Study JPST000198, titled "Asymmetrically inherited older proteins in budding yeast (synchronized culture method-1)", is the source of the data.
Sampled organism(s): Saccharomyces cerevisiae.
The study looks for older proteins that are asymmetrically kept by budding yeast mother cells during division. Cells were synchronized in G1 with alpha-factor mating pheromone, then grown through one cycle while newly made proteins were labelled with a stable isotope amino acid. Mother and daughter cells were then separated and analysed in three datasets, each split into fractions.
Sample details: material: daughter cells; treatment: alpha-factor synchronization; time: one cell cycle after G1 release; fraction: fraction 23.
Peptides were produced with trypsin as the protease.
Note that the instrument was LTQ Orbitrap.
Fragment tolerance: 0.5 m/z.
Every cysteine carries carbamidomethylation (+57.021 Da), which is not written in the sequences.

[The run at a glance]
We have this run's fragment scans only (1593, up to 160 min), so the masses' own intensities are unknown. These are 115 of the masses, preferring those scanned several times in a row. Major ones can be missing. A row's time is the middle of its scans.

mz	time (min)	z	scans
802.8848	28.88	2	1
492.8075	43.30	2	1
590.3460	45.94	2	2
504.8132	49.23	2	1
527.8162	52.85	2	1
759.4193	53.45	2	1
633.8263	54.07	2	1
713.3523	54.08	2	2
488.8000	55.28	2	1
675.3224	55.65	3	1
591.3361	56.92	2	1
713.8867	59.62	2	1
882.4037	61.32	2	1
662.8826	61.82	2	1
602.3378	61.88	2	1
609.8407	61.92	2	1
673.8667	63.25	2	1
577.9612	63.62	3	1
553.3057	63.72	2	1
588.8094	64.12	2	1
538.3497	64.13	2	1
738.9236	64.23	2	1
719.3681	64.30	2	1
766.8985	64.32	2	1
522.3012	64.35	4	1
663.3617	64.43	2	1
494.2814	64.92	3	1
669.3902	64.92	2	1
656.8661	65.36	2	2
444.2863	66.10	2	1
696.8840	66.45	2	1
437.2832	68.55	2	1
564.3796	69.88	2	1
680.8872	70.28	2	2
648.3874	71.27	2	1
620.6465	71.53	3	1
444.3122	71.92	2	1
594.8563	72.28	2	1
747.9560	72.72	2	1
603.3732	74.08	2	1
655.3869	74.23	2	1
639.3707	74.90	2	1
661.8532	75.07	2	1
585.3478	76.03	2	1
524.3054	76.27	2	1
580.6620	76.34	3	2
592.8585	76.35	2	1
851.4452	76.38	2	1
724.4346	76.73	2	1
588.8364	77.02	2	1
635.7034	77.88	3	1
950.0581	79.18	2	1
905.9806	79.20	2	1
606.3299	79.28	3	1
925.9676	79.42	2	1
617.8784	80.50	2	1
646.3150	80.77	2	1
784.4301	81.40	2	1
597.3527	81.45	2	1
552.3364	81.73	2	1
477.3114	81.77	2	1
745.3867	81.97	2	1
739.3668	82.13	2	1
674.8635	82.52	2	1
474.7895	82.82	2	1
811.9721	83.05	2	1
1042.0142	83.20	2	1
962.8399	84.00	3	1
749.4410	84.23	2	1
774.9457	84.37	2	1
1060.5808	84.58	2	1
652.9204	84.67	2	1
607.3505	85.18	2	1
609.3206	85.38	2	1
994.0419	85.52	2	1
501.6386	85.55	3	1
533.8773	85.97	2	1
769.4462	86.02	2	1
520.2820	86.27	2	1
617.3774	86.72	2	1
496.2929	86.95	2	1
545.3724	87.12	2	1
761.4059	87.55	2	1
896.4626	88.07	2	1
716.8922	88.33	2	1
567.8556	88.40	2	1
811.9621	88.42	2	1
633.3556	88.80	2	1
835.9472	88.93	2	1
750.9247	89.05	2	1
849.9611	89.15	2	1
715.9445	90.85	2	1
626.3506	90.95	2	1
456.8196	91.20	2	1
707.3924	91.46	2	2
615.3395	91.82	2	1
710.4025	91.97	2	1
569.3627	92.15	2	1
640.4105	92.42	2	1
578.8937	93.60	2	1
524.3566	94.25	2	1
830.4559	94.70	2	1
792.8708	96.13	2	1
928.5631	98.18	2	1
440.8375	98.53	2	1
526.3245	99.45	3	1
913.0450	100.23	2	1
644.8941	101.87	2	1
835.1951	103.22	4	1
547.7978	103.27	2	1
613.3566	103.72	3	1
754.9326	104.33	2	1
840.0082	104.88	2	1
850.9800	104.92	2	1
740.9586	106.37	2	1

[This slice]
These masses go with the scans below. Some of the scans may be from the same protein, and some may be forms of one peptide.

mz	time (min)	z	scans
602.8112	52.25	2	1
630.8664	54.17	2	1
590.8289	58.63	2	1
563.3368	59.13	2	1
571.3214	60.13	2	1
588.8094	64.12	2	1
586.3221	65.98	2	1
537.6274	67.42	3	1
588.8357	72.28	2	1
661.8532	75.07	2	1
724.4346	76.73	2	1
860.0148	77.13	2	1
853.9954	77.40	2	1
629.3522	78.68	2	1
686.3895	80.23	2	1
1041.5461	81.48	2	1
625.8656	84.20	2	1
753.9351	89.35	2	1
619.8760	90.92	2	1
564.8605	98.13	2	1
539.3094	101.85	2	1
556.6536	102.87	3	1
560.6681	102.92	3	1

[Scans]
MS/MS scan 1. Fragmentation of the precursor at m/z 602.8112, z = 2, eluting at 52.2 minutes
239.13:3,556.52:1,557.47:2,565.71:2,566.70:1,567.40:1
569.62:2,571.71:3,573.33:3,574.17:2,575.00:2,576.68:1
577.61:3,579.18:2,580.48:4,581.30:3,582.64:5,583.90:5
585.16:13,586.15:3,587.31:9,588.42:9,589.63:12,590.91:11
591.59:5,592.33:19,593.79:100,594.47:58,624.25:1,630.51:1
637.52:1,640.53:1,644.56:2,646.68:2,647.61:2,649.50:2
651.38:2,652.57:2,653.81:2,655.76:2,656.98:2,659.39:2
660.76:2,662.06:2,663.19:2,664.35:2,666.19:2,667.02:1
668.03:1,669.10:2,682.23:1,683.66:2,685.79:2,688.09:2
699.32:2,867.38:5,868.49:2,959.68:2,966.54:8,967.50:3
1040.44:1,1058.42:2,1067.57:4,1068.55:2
Annotated peaks: y7 = 867.38; y8 = 966.54; y9 = 1067.57; b2 = 239.13; b5 = 585.16; b9 = 1058.42; precursor-H2O++ = 593.79; b5 M+1 = 586.15; y7 M+1 = 868.49; y8 M+1 = 967.50; y9 M+1 = 1068.55
Sequences that fit:
- HTVSCNIFVK	99%

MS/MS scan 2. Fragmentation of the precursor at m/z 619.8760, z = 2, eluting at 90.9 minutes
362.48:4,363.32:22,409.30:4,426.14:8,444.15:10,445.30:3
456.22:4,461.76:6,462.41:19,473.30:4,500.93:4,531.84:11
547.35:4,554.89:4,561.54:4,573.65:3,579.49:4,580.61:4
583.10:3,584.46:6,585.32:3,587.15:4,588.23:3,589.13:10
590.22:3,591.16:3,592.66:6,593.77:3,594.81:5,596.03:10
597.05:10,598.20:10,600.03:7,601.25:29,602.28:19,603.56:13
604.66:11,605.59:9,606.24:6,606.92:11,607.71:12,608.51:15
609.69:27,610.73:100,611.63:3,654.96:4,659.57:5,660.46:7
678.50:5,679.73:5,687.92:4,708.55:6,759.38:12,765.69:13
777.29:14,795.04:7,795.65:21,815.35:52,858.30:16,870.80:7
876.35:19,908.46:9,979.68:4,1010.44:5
Annotated peaks: y3 = 363.32; y4 = 462.41; y7 = 795.65; y8 = 908.46; y9 = 979.68; b5 = 444.15; b8 = 777.29; b9 = 876.35; b5-H2O = 426.14; b8-H2O = 759.38; b9-H2O = 858.30; precursor-H2O++ = 610.73
Sequences that fit:
- TGTAISFVVPLK(+6.02)	99%

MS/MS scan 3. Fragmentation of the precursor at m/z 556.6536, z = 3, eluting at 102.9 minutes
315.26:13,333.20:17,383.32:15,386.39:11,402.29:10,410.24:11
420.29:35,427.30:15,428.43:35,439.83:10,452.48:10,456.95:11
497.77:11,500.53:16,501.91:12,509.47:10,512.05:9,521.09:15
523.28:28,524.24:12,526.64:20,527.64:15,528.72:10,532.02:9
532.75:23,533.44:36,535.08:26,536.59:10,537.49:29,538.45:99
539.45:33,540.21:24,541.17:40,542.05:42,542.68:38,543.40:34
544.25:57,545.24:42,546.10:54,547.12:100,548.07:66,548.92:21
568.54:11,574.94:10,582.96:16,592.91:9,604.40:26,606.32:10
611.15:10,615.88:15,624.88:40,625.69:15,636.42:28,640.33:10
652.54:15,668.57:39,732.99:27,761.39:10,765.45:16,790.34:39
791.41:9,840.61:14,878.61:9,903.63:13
Annotated peaks: y3 = 333.20; y4 = 420.29; y5 = 533.44; y6 = 604.40; y7 = 790.34; y8 = 903.63; y8++ = 452.48; b7 = 652.54; b8 = 765.45; b9 = 878.61; b9++ = 439.83; b11++ = 568.54; b12++ = 624.88; b13++ = 668.57; b14++ = 732.99; y3-H2O = 315.26; y4-H2O = 402.29; b8++ or a5 = 383.32; y7 M+1 = 791.41
Sequences that fit:
- GGKPAQLIIWALSEGK	99%

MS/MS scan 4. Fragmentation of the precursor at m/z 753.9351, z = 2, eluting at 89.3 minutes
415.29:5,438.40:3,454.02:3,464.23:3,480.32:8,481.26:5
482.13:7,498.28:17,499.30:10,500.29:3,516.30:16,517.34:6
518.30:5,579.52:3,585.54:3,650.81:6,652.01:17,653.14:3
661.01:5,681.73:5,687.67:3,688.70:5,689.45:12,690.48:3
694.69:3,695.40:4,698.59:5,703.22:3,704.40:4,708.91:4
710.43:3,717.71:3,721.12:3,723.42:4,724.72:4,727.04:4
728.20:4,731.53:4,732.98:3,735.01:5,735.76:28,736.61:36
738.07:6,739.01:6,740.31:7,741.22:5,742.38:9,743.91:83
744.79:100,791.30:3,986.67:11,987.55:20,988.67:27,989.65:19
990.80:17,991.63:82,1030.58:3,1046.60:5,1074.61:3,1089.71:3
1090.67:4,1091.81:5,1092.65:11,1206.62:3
Annotated peaks: y4 = 438.40; y6 = 698.59; y9 = 991.63; y10 = 1092.65; y11 = 1206.62; b4 = 415.29; b5 = 516.30; b7 = 710.43; y10-H2O = 1074.61; y12-H2O++ = 652.01; b5-H2O = 498.28; precursor-H2O++ = 744.79; b5 M+1 = 517.34
Sequences that fit:
- VSNNTPPVLFATLK(+6.02)	99%

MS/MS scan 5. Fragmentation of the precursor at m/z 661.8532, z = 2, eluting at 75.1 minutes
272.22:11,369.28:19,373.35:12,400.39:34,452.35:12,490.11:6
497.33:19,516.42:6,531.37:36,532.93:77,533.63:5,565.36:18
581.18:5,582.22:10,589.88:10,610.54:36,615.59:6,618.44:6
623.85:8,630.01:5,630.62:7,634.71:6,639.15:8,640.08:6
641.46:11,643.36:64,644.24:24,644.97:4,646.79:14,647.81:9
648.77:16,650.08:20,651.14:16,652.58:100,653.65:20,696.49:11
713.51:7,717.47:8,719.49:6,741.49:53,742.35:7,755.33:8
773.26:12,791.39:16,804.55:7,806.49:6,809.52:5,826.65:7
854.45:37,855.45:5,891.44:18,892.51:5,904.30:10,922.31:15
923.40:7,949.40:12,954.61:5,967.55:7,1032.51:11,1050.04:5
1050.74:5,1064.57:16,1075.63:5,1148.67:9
Annotated peaks: y3 = 369.28; y4 = 497.33; y5 = 610.54; y6 = 741.49; y7 = 854.45; y8 = 967.55; y9 = 1064.57; y9++ = 532.93; y10++ = 589.88; y11++ = 618.44; b6 = 582.22; b7 = 713.51; b8 = 826.65; b9 = 954.61; b11 = 1148.67; b5-NH3 = 452.35; b6-NH3 = 565.36; b7-NH3 = 696.49; b8-NH3 = 809.52; precursor-H2O++ = 652.58; y6 M+1 = 742.35; y7 M+1 = 855.45
Sequences that fit:
- SGNPLLMLQGHR	99%

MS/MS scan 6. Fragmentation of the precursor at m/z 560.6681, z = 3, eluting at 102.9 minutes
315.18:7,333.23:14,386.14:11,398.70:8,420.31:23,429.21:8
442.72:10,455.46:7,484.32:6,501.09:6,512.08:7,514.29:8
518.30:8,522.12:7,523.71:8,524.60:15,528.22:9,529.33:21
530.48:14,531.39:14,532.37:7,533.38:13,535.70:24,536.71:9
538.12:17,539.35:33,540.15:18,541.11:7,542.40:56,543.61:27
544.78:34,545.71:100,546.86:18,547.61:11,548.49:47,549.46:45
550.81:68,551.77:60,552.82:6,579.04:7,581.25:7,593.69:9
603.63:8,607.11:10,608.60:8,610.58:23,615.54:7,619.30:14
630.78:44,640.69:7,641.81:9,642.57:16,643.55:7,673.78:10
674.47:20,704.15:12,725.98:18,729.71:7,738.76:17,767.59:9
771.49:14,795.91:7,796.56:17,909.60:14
Annotated peaks: y5 = 539.35; y6 = 610.58; y7 = 796.56; y8 = 909.60; y8++ = 455.46; y9++ = 512.08; b8 = 771.49
Sequences that fit:
- GGK(+6.02)PAQLIIWALSEGK(+6.02)	45%

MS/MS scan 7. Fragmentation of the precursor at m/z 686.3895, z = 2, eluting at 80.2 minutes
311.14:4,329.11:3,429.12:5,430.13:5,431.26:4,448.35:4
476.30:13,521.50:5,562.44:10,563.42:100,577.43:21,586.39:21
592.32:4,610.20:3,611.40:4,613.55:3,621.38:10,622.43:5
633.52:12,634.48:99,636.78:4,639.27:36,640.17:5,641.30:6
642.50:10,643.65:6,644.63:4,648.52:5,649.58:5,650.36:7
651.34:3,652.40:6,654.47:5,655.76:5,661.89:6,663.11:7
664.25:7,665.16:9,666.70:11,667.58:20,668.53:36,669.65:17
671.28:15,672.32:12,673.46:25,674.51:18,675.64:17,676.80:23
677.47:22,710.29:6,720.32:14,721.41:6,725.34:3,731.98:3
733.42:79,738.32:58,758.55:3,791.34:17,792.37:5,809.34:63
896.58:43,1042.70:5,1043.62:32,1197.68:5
Annotated peaks: y5 = 563.42; y6 = 634.48; y7 = 733.42; y8 = 896.58; y9 = 1043.62; y10++ = 586.39; b3 = 329.11; b4 = 476.30; b5 = 639.27; b6 = 738.32; b7 = 809.34; y10-H2O++ = 577.43; b3-H2O = 311.14; b5-H2O = 621.38; b6-H2O = 720.32; b7-H2O = 791.34; a5 = 611.40; precursor-H2O++ = 677.47; b5 M+1 = 640.17
Sequences that fit:
- VTQFYVAPTALR(+6.02)	99%

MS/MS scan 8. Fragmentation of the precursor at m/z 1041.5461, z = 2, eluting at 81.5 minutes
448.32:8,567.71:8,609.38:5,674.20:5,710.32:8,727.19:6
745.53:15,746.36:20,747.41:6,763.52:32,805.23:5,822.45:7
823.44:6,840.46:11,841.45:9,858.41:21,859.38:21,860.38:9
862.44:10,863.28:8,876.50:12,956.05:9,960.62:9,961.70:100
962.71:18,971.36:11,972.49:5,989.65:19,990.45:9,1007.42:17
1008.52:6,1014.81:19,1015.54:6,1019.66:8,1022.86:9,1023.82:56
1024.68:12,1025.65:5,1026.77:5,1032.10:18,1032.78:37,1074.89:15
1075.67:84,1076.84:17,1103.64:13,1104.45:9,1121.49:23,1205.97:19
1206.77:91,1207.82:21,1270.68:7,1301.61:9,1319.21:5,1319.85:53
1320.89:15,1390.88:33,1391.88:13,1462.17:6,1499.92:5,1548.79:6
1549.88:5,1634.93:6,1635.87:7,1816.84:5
Annotated peaks: y7 = 763.52; y9 = 961.70; y10 = 1075.67; y11 = 1206.77; y12 = 1319.85; y13 = 1390.88; b10 = 876.50; b11 = 1007.42; b12 = 1121.49; y7-H2O = 745.53; b8-H2O = 674.20; b9-NH3 = 746.36; b10-H2O = 858.41; b10-NH3 = 859.38; b12-H2O = 1103.64; b14-H2O = 1301.61; precursor-H2O++ = 1032.78; b9-NH3 M+1 = 747.41; b10-NH3 M+1 = 860.38; y9 M+1 = 962.71; b11 M+1 = 1008.52; y10 M+1 = 1076.84; b12-H2O M+1 = 1104.45; y11 M+1 = 1207.82; y12 M+1 = 1320.89; y13 M+1 = 1391.88
Sequences that fit:
- QGSSSSSAAIMNPTPVLTVTK(+6.02)	99%

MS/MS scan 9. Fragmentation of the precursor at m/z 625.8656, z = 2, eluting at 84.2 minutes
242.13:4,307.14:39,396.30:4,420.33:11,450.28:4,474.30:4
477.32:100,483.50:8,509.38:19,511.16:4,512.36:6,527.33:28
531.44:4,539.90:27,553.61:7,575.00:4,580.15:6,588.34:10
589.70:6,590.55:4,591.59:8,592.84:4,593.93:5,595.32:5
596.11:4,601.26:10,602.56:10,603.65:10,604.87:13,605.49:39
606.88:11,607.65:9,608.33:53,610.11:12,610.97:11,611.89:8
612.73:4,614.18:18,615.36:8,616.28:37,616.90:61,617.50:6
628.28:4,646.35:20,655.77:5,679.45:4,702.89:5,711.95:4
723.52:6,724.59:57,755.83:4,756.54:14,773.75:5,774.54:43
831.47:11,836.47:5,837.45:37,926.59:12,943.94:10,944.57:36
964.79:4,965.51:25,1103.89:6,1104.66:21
Annotated peaks: y6 = 724.59; y7 = 837.45; y8 = 965.51; y8++ = 483.50; y9++ = 539.90; b5 = 527.33; b4-H2O = 396.30; precursor-H2O++ = 616.90
Sequences that fit:
- ATIQILQGICK(+6.02)	98%

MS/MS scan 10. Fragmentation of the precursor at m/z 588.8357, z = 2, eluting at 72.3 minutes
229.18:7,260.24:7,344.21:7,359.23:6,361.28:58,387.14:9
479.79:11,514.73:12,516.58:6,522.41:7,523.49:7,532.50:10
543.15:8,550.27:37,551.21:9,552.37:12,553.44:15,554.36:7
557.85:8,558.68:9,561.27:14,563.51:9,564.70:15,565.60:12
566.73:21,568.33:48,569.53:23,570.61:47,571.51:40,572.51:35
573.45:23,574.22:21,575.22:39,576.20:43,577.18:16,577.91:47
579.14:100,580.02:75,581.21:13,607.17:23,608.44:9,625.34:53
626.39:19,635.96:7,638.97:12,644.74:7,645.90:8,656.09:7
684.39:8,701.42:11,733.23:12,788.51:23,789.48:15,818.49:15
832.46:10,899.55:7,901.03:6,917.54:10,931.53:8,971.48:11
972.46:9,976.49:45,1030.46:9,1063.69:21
Annotated peaks: y2 = 260.24; y3 = 359.23; y6 = 701.42; y7 = 832.46; y9 = 976.49; y10 = 1063.69; y10++ = 532.50; b8 = 818.49; b9 = 917.54; b10 = 1030.46; y6-NH3 = 684.39; y10-H2O++ = 523.49; b9-H2O = 899.55
Sequences that fit:
- ISGSMQTLVLK	99%

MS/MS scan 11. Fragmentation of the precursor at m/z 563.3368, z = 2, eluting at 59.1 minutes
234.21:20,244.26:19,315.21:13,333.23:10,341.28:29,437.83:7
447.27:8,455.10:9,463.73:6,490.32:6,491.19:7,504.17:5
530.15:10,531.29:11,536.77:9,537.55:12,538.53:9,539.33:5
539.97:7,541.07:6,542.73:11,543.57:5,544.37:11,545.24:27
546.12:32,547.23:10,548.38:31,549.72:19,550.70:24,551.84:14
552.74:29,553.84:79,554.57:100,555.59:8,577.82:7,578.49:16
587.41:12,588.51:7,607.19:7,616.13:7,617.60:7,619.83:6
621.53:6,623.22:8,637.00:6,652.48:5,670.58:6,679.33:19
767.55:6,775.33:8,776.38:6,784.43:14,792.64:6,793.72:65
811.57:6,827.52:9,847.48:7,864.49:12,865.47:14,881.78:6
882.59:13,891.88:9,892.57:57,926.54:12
Annotated peaks: y2 = 244.26; y3 = 341.28; y8 = 827.52; y9 = 926.54; b7 = 670.58; b8 = 784.43; b7-H2O = 652.48; b8-NH3 = 767.55; b9-NH3 = 864.49; precursor-H2O++ = 553.84
Sequences that fit:
- VVVATSLNPPK at M+1	40%

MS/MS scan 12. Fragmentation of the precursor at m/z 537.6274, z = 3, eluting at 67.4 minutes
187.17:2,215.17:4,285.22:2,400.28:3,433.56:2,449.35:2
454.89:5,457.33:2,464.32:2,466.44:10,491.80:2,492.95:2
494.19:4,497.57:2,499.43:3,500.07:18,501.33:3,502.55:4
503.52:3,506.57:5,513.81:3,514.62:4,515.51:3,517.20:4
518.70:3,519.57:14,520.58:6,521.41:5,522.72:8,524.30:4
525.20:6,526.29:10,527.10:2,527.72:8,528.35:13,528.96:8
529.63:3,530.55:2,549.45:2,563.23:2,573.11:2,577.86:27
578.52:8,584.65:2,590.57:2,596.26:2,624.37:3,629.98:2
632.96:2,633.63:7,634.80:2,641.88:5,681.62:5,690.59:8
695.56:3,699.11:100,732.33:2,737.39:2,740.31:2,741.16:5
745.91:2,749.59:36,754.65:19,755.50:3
Annotated peaks: y6 = 624.37; y7 = 737.39; y11++ = 577.86; y13++ = 699.11; y13+++ = 466.44; y14++ = 749.59; b2 = 215.17; b4 = 457.33; y9++ or y14+++ = 500.07
Sequences that fit:
- ITNQGVTCLHLAVGK	99%

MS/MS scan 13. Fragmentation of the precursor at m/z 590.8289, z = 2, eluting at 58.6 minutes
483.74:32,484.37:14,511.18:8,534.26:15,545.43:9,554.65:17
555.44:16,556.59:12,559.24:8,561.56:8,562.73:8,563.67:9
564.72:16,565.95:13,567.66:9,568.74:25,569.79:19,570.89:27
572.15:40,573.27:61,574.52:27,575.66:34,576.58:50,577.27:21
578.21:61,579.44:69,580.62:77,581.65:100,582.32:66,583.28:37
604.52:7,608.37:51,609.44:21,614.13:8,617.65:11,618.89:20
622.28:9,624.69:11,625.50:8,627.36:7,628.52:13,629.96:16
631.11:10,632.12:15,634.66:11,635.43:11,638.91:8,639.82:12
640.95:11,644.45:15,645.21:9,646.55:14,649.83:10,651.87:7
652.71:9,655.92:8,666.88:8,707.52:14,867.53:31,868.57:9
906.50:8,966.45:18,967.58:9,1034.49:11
Annotated peaks: y4 = 511.18; y5 = 608.37; y6 = 707.52; y7 = 867.53; y8 = 966.45; y8++ = 483.74; b5 = 573.27; b8 = 906.50; b9 = 1034.49; precursor-H2O++ = 581.65; y5 M+1 = 609.44; y7 M+1 = 868.57; y8 M+1 = 967.58
Sequences that fit:
- ITVCVPHVQK	99%

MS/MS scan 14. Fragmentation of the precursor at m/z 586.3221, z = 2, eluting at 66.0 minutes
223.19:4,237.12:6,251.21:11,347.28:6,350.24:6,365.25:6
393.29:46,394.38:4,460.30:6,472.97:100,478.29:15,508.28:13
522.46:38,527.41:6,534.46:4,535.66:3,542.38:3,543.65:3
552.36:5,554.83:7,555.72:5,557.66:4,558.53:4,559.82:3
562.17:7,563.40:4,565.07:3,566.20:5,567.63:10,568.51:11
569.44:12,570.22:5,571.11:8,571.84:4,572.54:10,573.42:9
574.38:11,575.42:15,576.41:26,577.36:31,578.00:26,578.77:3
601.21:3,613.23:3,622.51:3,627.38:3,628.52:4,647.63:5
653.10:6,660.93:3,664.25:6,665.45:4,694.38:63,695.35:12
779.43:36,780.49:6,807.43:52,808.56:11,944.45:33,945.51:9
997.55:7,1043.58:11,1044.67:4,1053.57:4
Annotated peaks: y3 = 393.29; y4 = 508.28; y5 = 694.38; y6 = 807.43; y7 = 944.45; y7++ = 472.97; y8 = 1043.58; y8++ = 522.46; b3 = 365.25; b4 = 478.29; b6 = 779.43; b8 = 997.55; b3-H2O = 347.28; b4-H2O = 460.30; precursor-H2O++ = 577.36; y3 M+1 = 394.38; y5 M+1 = 695.35; b6 M+1 = 780.49; y6 M+1 = 808.56; y7 M+1 = 945.51; y8 M+1 = 1044.67
Sequences that fit:
- KVHIWDFAR	99%

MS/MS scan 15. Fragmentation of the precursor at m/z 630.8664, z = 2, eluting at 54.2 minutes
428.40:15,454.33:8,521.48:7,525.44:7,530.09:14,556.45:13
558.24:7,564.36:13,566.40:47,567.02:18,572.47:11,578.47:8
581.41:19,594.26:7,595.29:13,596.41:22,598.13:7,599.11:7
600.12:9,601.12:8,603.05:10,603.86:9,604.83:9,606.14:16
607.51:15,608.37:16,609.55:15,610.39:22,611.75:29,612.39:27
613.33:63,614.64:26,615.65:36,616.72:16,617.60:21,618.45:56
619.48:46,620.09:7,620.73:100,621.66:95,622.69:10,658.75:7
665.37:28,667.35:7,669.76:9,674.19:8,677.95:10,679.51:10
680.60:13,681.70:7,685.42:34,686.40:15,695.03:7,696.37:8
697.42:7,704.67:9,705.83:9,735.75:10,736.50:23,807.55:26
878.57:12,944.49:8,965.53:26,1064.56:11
Annotated peaks: y5 = 564.36; y6 = 665.37; y7 = 736.50; y8 = 807.55; y9 = 878.57; y10 = 965.53; y11 = 1064.56; y12++ = 581.41; b5 = 454.33; b6 = 525.44; b7 = 596.41; b8 = 697.42; b7-H2O = 578.47; b8-H2O = 679.51
Sequences that fit:
- VPVSAAATPSLNK(+6.02)	99%

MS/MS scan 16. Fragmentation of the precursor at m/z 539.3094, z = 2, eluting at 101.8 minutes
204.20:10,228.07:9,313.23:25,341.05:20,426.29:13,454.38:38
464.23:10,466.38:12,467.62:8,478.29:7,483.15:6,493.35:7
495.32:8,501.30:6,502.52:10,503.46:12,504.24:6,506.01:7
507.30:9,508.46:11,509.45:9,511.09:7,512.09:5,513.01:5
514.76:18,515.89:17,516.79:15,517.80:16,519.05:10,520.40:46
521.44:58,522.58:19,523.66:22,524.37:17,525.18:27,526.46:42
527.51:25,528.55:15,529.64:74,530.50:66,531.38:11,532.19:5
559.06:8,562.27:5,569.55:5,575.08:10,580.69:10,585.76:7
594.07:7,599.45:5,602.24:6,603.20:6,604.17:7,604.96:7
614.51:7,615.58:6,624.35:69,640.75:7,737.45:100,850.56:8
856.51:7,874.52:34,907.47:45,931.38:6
Annotated peaks: y2 = 204.20; y4 = 464.23; y5 = 624.35; y6 = 737.45; y7 = 850.56; y8 = 907.47; b3 = 228.07; b5 = 454.38; b6 = 614.51; b8 = 874.52; b8-H2O = 856.51; a4 = 313.23
Sequences that fit:
- GLGLICFLGK	99%

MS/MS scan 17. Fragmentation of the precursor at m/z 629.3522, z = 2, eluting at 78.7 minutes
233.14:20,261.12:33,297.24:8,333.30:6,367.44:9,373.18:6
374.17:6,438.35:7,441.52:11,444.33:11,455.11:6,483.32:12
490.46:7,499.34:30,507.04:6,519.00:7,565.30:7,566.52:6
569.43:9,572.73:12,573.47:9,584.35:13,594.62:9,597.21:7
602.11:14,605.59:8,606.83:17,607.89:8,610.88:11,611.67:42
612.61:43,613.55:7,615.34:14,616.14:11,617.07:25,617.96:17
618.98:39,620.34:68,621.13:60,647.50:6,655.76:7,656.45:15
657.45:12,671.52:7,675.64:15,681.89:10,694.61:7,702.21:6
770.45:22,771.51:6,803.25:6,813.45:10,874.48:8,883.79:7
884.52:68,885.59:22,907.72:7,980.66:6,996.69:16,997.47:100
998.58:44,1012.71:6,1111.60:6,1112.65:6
Annotated peaks: y3 = 367.44; y4 = 438.35; y5 = 569.43; y6 = 656.45; y7 = 770.45; y8 = 884.52; y9 = 997.47; y9++ = 499.34; y10++ = 572.73; b2 = 261.12; b5 = 602.11; y9-NH3 = 980.66; b5-H2O = 584.35; b6-H2O = 671.52; b7-NH3 = 803.25; b8-NH3 = 874.48; a2 = 233.14; precursor-H2O++ = 620.34; y7 M+1 = 771.51; y8 M+1 = 885.59; y9 M+1 = 998.58
Sequences that fit:
- IFINNSMATLK(+6.02)	99%

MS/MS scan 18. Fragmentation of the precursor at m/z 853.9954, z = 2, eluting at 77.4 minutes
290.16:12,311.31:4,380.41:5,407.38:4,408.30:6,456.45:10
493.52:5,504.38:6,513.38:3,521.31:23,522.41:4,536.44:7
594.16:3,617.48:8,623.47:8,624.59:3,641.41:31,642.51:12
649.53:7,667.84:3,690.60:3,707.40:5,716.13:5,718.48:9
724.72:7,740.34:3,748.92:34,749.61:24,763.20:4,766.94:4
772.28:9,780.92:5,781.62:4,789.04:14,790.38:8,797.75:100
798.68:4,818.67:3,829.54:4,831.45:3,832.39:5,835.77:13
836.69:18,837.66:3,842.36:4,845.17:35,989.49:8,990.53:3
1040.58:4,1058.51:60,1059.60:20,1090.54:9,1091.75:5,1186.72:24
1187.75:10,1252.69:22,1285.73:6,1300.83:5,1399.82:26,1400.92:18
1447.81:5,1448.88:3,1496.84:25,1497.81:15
Annotated peaks: y3 = 407.38; y5 = 617.48; y6 = 718.48; y9 = 1058.51; y10 = 1186.72; y11 = 1285.73; y12 = 1399.82; y13 = 1496.84; y13++ = 748.92; y14++ = 797.75; b5 = 521.31; b6 = 649.53; b9 = 989.49; b10 = 1090.54; b12 = 1300.83; b13 = 1447.81; y7-H2O = 829.54; y9-H2O = 1040.58; b3-H2O = 290.16; b5-NH3 = 504.38; precursor-H2O++ = 845.17; b5 M+1 = 522.41; b9 M+1 = 990.53; y9 M+1 = 1059.60; y12 M+1 = 1400.92; b13 M+1 = 1448.88; y13 M+1 = 1497.81
Sequences that fit:
- LPPNVKPNETPIFLK	99%

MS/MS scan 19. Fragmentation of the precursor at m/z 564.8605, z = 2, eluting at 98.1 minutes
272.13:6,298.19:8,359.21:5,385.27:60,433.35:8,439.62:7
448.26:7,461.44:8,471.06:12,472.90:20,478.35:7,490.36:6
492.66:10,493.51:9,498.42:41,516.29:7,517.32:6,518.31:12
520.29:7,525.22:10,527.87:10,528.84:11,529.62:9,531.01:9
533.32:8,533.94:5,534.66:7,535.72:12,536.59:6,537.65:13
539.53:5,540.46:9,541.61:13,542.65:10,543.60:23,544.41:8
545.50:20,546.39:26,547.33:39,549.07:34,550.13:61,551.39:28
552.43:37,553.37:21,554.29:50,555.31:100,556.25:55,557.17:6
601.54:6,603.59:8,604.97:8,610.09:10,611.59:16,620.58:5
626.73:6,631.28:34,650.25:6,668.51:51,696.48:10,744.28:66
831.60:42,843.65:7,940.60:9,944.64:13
Annotated peaks: y3 = 385.27; y4 = 498.42; y5 = 611.59; y6 = 668.51; y7 = 831.60; y8 = 944.64; y8++ = 472.90; b3 = 298.19; b4 = 461.44; b5 = 518.31; b6 = 631.28; a4 = 433.35; a5 = 490.36
Sequences that fit:
- AIIYGILPLR	99%

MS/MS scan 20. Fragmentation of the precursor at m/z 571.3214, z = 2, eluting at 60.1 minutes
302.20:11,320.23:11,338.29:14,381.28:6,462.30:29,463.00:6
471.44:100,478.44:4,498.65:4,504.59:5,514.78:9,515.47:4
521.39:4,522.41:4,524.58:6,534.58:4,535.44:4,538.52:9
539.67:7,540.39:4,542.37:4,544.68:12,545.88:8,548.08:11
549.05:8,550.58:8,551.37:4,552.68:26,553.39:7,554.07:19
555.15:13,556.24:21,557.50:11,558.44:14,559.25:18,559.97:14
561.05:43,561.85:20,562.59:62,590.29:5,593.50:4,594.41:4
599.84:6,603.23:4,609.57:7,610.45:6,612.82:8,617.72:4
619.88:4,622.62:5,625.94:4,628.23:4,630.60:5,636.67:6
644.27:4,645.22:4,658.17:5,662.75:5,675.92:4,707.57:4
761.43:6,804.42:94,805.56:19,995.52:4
Annotated peaks: y3 = 381.28; y7 = 804.42; y8++ = 471.44; y9++ = 514.78; b3 = 338.29; b7 = 761.43; b9 = 995.52; b3-H2O = 320.23; b6-H2O = 644.27; y4-H2O or y8-H2O++ = 462.30; precursor-H2O++ = 562.59; y7 M+1 = 805.56
Sequences that fit:
- LSHPNIVSFK	99%

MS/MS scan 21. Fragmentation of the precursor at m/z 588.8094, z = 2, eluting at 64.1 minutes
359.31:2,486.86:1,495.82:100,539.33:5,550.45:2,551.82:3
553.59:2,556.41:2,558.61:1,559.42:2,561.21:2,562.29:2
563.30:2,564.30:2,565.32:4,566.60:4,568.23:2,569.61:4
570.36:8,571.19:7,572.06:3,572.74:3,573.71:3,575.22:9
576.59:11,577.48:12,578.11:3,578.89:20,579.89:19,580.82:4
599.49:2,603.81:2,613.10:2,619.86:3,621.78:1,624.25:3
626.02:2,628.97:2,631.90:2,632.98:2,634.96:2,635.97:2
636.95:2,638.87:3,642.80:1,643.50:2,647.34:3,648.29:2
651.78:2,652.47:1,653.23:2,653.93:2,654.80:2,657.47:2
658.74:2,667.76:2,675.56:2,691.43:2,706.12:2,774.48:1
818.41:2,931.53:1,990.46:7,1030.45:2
Annotated peaks: y9 = 990.46; y9++ = 495.82; y10++ = 539.33
Sequences that fit:
- VSPSMCGVIVK	98%

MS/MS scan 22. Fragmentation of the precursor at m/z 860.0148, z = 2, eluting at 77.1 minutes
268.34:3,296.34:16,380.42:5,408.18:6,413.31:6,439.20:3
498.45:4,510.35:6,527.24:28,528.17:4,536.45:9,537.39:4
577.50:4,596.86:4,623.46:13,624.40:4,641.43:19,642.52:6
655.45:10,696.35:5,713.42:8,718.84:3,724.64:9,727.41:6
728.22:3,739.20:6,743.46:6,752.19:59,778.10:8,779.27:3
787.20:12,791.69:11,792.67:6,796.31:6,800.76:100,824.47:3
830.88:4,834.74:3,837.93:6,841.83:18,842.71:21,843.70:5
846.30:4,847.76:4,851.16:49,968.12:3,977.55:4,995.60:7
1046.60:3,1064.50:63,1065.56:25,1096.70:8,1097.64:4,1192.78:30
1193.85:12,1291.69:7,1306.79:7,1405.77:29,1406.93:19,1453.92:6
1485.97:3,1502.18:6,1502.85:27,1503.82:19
Annotated peaks: y3 = 413.31; y5 = 623.46; y6 = 724.64; y9 = 1064.50; b6 = 655.45; b7 = 752.19; b9 = 995.60; b10 = 1096.70; b12 = 1306.79; b13 = 1453.92; y9-H2O = 1046.60; b9-H2O = 977.55; precursor-H2O++ = 851.16; y5 M+1 = 624.40; y9 M+1 = 1065.56; b10 M+1 = 1097.64
Sequences that fit:
- LPPNVK(+6.02)PNETPIFLK(+6.02)	98%

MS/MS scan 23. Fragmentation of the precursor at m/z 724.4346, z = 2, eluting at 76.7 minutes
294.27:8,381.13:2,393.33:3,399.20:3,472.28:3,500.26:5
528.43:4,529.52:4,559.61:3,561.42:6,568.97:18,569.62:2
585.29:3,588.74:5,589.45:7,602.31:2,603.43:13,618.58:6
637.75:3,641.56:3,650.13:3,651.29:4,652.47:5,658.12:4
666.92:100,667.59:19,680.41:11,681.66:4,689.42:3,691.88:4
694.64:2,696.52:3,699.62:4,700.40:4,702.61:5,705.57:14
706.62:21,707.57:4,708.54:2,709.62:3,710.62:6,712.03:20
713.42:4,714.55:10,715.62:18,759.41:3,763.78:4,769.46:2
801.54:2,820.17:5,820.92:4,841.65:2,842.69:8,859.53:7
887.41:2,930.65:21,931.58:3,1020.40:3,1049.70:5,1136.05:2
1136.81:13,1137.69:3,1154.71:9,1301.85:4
Annotated peaks: y5 = 603.43; y7 = 859.53; y9++ = 528.43; y10 = 1154.71; b3 = 294.27; b4 = 393.33; b6 = 589.45; b12 = 1301.85; y4-NH3 = 472.28; y5-H2O = 585.29; y6-H2O = 713.42; y7-H2O = 841.65; y10-H2O = 1136.81; y10-H2O++ = 568.97; a6 = 561.42; precursor-H2O++ = 715.62
Sequences that fit:
- VPPVVPKKNDNLK	90%

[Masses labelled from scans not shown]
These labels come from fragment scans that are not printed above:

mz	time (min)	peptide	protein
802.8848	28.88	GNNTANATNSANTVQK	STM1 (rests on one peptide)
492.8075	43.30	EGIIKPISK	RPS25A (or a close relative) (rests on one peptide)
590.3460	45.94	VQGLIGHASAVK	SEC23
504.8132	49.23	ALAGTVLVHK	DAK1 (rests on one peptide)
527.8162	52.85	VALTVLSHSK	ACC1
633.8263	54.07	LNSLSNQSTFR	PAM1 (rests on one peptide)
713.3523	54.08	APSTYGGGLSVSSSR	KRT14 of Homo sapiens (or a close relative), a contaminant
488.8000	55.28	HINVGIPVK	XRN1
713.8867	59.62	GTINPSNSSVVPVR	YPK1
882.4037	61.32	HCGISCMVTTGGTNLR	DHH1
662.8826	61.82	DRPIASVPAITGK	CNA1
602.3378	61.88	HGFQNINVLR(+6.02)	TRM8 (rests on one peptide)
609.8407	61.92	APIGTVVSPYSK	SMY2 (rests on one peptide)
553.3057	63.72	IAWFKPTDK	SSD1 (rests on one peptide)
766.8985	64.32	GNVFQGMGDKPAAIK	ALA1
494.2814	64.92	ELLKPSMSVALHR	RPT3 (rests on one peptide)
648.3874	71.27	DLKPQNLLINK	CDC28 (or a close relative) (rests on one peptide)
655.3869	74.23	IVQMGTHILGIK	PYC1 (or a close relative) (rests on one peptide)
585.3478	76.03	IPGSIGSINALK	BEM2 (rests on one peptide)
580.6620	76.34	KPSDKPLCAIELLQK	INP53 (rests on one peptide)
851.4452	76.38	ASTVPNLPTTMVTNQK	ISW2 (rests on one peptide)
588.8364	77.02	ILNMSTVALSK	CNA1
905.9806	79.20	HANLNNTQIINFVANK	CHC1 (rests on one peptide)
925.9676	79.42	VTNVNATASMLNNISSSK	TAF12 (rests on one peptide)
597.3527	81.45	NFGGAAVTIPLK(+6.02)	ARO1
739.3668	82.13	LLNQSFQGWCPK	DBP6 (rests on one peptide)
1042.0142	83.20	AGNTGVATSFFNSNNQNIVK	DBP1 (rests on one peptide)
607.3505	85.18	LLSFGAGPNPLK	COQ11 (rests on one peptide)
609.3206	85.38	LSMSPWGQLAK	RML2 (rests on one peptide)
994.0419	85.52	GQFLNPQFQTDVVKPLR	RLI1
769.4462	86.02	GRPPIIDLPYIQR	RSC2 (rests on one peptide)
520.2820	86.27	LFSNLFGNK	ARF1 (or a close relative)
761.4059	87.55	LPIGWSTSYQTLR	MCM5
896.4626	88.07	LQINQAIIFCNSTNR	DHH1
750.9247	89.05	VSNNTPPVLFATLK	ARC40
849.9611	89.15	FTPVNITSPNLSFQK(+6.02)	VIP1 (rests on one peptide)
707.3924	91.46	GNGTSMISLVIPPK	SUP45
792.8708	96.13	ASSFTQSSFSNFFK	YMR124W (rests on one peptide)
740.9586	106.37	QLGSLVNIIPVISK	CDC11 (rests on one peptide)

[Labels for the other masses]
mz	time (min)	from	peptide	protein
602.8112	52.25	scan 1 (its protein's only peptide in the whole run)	HTVSCNIFVK	NAB3 (rests on one peptide)
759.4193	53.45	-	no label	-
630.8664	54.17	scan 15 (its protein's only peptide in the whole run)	VPVSAAATPSLNK(+6.02)	GAL11 (rests on one peptide)
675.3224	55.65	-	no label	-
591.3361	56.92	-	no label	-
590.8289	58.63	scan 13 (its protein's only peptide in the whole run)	ITVCVPHVQK	PBY1 (rests on one peptide)
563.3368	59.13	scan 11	VVVATSLNPPK at M+1 (only a guess)	LYS2, if the peptide is right
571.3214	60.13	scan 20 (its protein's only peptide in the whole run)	LSHPNIVSFK	CMK2 (rests on one peptide)
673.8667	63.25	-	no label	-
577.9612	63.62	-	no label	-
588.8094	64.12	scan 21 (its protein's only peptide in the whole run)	VSPSMCGVIVK	SIN4 (rests on one peptide)
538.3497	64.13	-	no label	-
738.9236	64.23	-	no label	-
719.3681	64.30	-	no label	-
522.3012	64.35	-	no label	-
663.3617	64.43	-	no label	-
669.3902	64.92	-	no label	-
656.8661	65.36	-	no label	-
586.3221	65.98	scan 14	KVHIWDFAR	GUS1
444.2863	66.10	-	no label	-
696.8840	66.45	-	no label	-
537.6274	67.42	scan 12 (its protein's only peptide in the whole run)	ITNQGVTCLHLAVGK	NAS6 (rests on one peptide)
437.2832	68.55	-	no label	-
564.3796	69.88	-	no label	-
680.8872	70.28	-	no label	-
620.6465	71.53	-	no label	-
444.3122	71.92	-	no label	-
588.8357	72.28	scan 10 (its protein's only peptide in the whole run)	ISGSMQTLVLK	RCM1 (rests on one peptide)
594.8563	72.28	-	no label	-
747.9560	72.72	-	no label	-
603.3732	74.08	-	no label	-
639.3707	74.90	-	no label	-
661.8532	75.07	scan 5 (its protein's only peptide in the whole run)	SGNPLLMLQGHR	TUP1 (rests on one peptide)
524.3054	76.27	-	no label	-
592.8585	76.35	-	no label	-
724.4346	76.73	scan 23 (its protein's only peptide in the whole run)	VPPVVPKKNDNLK	AIM3 (rests on one peptide)
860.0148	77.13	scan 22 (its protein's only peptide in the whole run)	LPPNVK(+6.02)PNETPIFLK(+6.02)	ERG9 (rests on one peptide)
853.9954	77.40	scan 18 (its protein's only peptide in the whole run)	LPPNVKPNETPIFLK	ERG9 (rests on one peptide)
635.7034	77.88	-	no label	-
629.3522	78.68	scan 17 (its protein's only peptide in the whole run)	IFINNSMATLK(+6.02)	RCO1 (rests on one peptide)
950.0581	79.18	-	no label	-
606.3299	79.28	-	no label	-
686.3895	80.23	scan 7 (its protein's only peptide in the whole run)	VTQFYVAPTALR(+6.02)	ACS1 (rests on one peptide)
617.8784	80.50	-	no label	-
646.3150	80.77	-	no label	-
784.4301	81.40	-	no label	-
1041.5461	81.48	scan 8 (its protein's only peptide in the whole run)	QGSSSSSAAIMNPTPVLTVTK(+6.02)	RTS1 (rests on one peptide)
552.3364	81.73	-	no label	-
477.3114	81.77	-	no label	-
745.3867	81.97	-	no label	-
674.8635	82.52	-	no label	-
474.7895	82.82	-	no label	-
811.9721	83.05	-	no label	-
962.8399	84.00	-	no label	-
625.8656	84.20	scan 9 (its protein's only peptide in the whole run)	ATIQILQGICK(+6.02)	RPO31 (rests on one peptide)
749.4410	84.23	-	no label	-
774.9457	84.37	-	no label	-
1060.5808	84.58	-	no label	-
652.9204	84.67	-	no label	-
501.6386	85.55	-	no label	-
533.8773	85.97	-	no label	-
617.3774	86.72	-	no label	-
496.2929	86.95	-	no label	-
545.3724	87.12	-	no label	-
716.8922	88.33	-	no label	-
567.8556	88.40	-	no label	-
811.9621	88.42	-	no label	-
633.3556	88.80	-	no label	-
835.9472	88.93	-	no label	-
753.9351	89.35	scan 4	VSNNTPPVLFATLK(+6.02)	ARC40
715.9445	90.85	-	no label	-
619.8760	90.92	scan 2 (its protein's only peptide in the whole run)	TGTAISFVVPLK(+6.02)	DBP9 (rests on one peptide)
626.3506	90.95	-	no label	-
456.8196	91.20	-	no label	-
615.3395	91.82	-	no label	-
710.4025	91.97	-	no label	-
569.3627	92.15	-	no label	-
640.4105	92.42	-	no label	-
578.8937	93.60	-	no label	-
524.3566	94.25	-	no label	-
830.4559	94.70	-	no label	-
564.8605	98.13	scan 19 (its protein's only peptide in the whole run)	AIIYGILPLR	SCD5 (rests on one peptide)
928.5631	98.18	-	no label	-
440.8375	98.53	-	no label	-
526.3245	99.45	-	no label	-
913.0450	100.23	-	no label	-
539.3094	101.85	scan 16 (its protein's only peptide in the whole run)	GLGLICFLGK	YGR122W (rests on one peptide)
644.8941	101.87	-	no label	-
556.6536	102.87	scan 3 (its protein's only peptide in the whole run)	GGKPAQLIIWALSEGK	YGR054W (rests on one peptide)
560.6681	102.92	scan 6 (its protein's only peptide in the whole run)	GGK(+6.02)PAQLIIWALSEGK(+6.02) (only a guess)	YGR054W, if the peptide is right (rests on one peptide)
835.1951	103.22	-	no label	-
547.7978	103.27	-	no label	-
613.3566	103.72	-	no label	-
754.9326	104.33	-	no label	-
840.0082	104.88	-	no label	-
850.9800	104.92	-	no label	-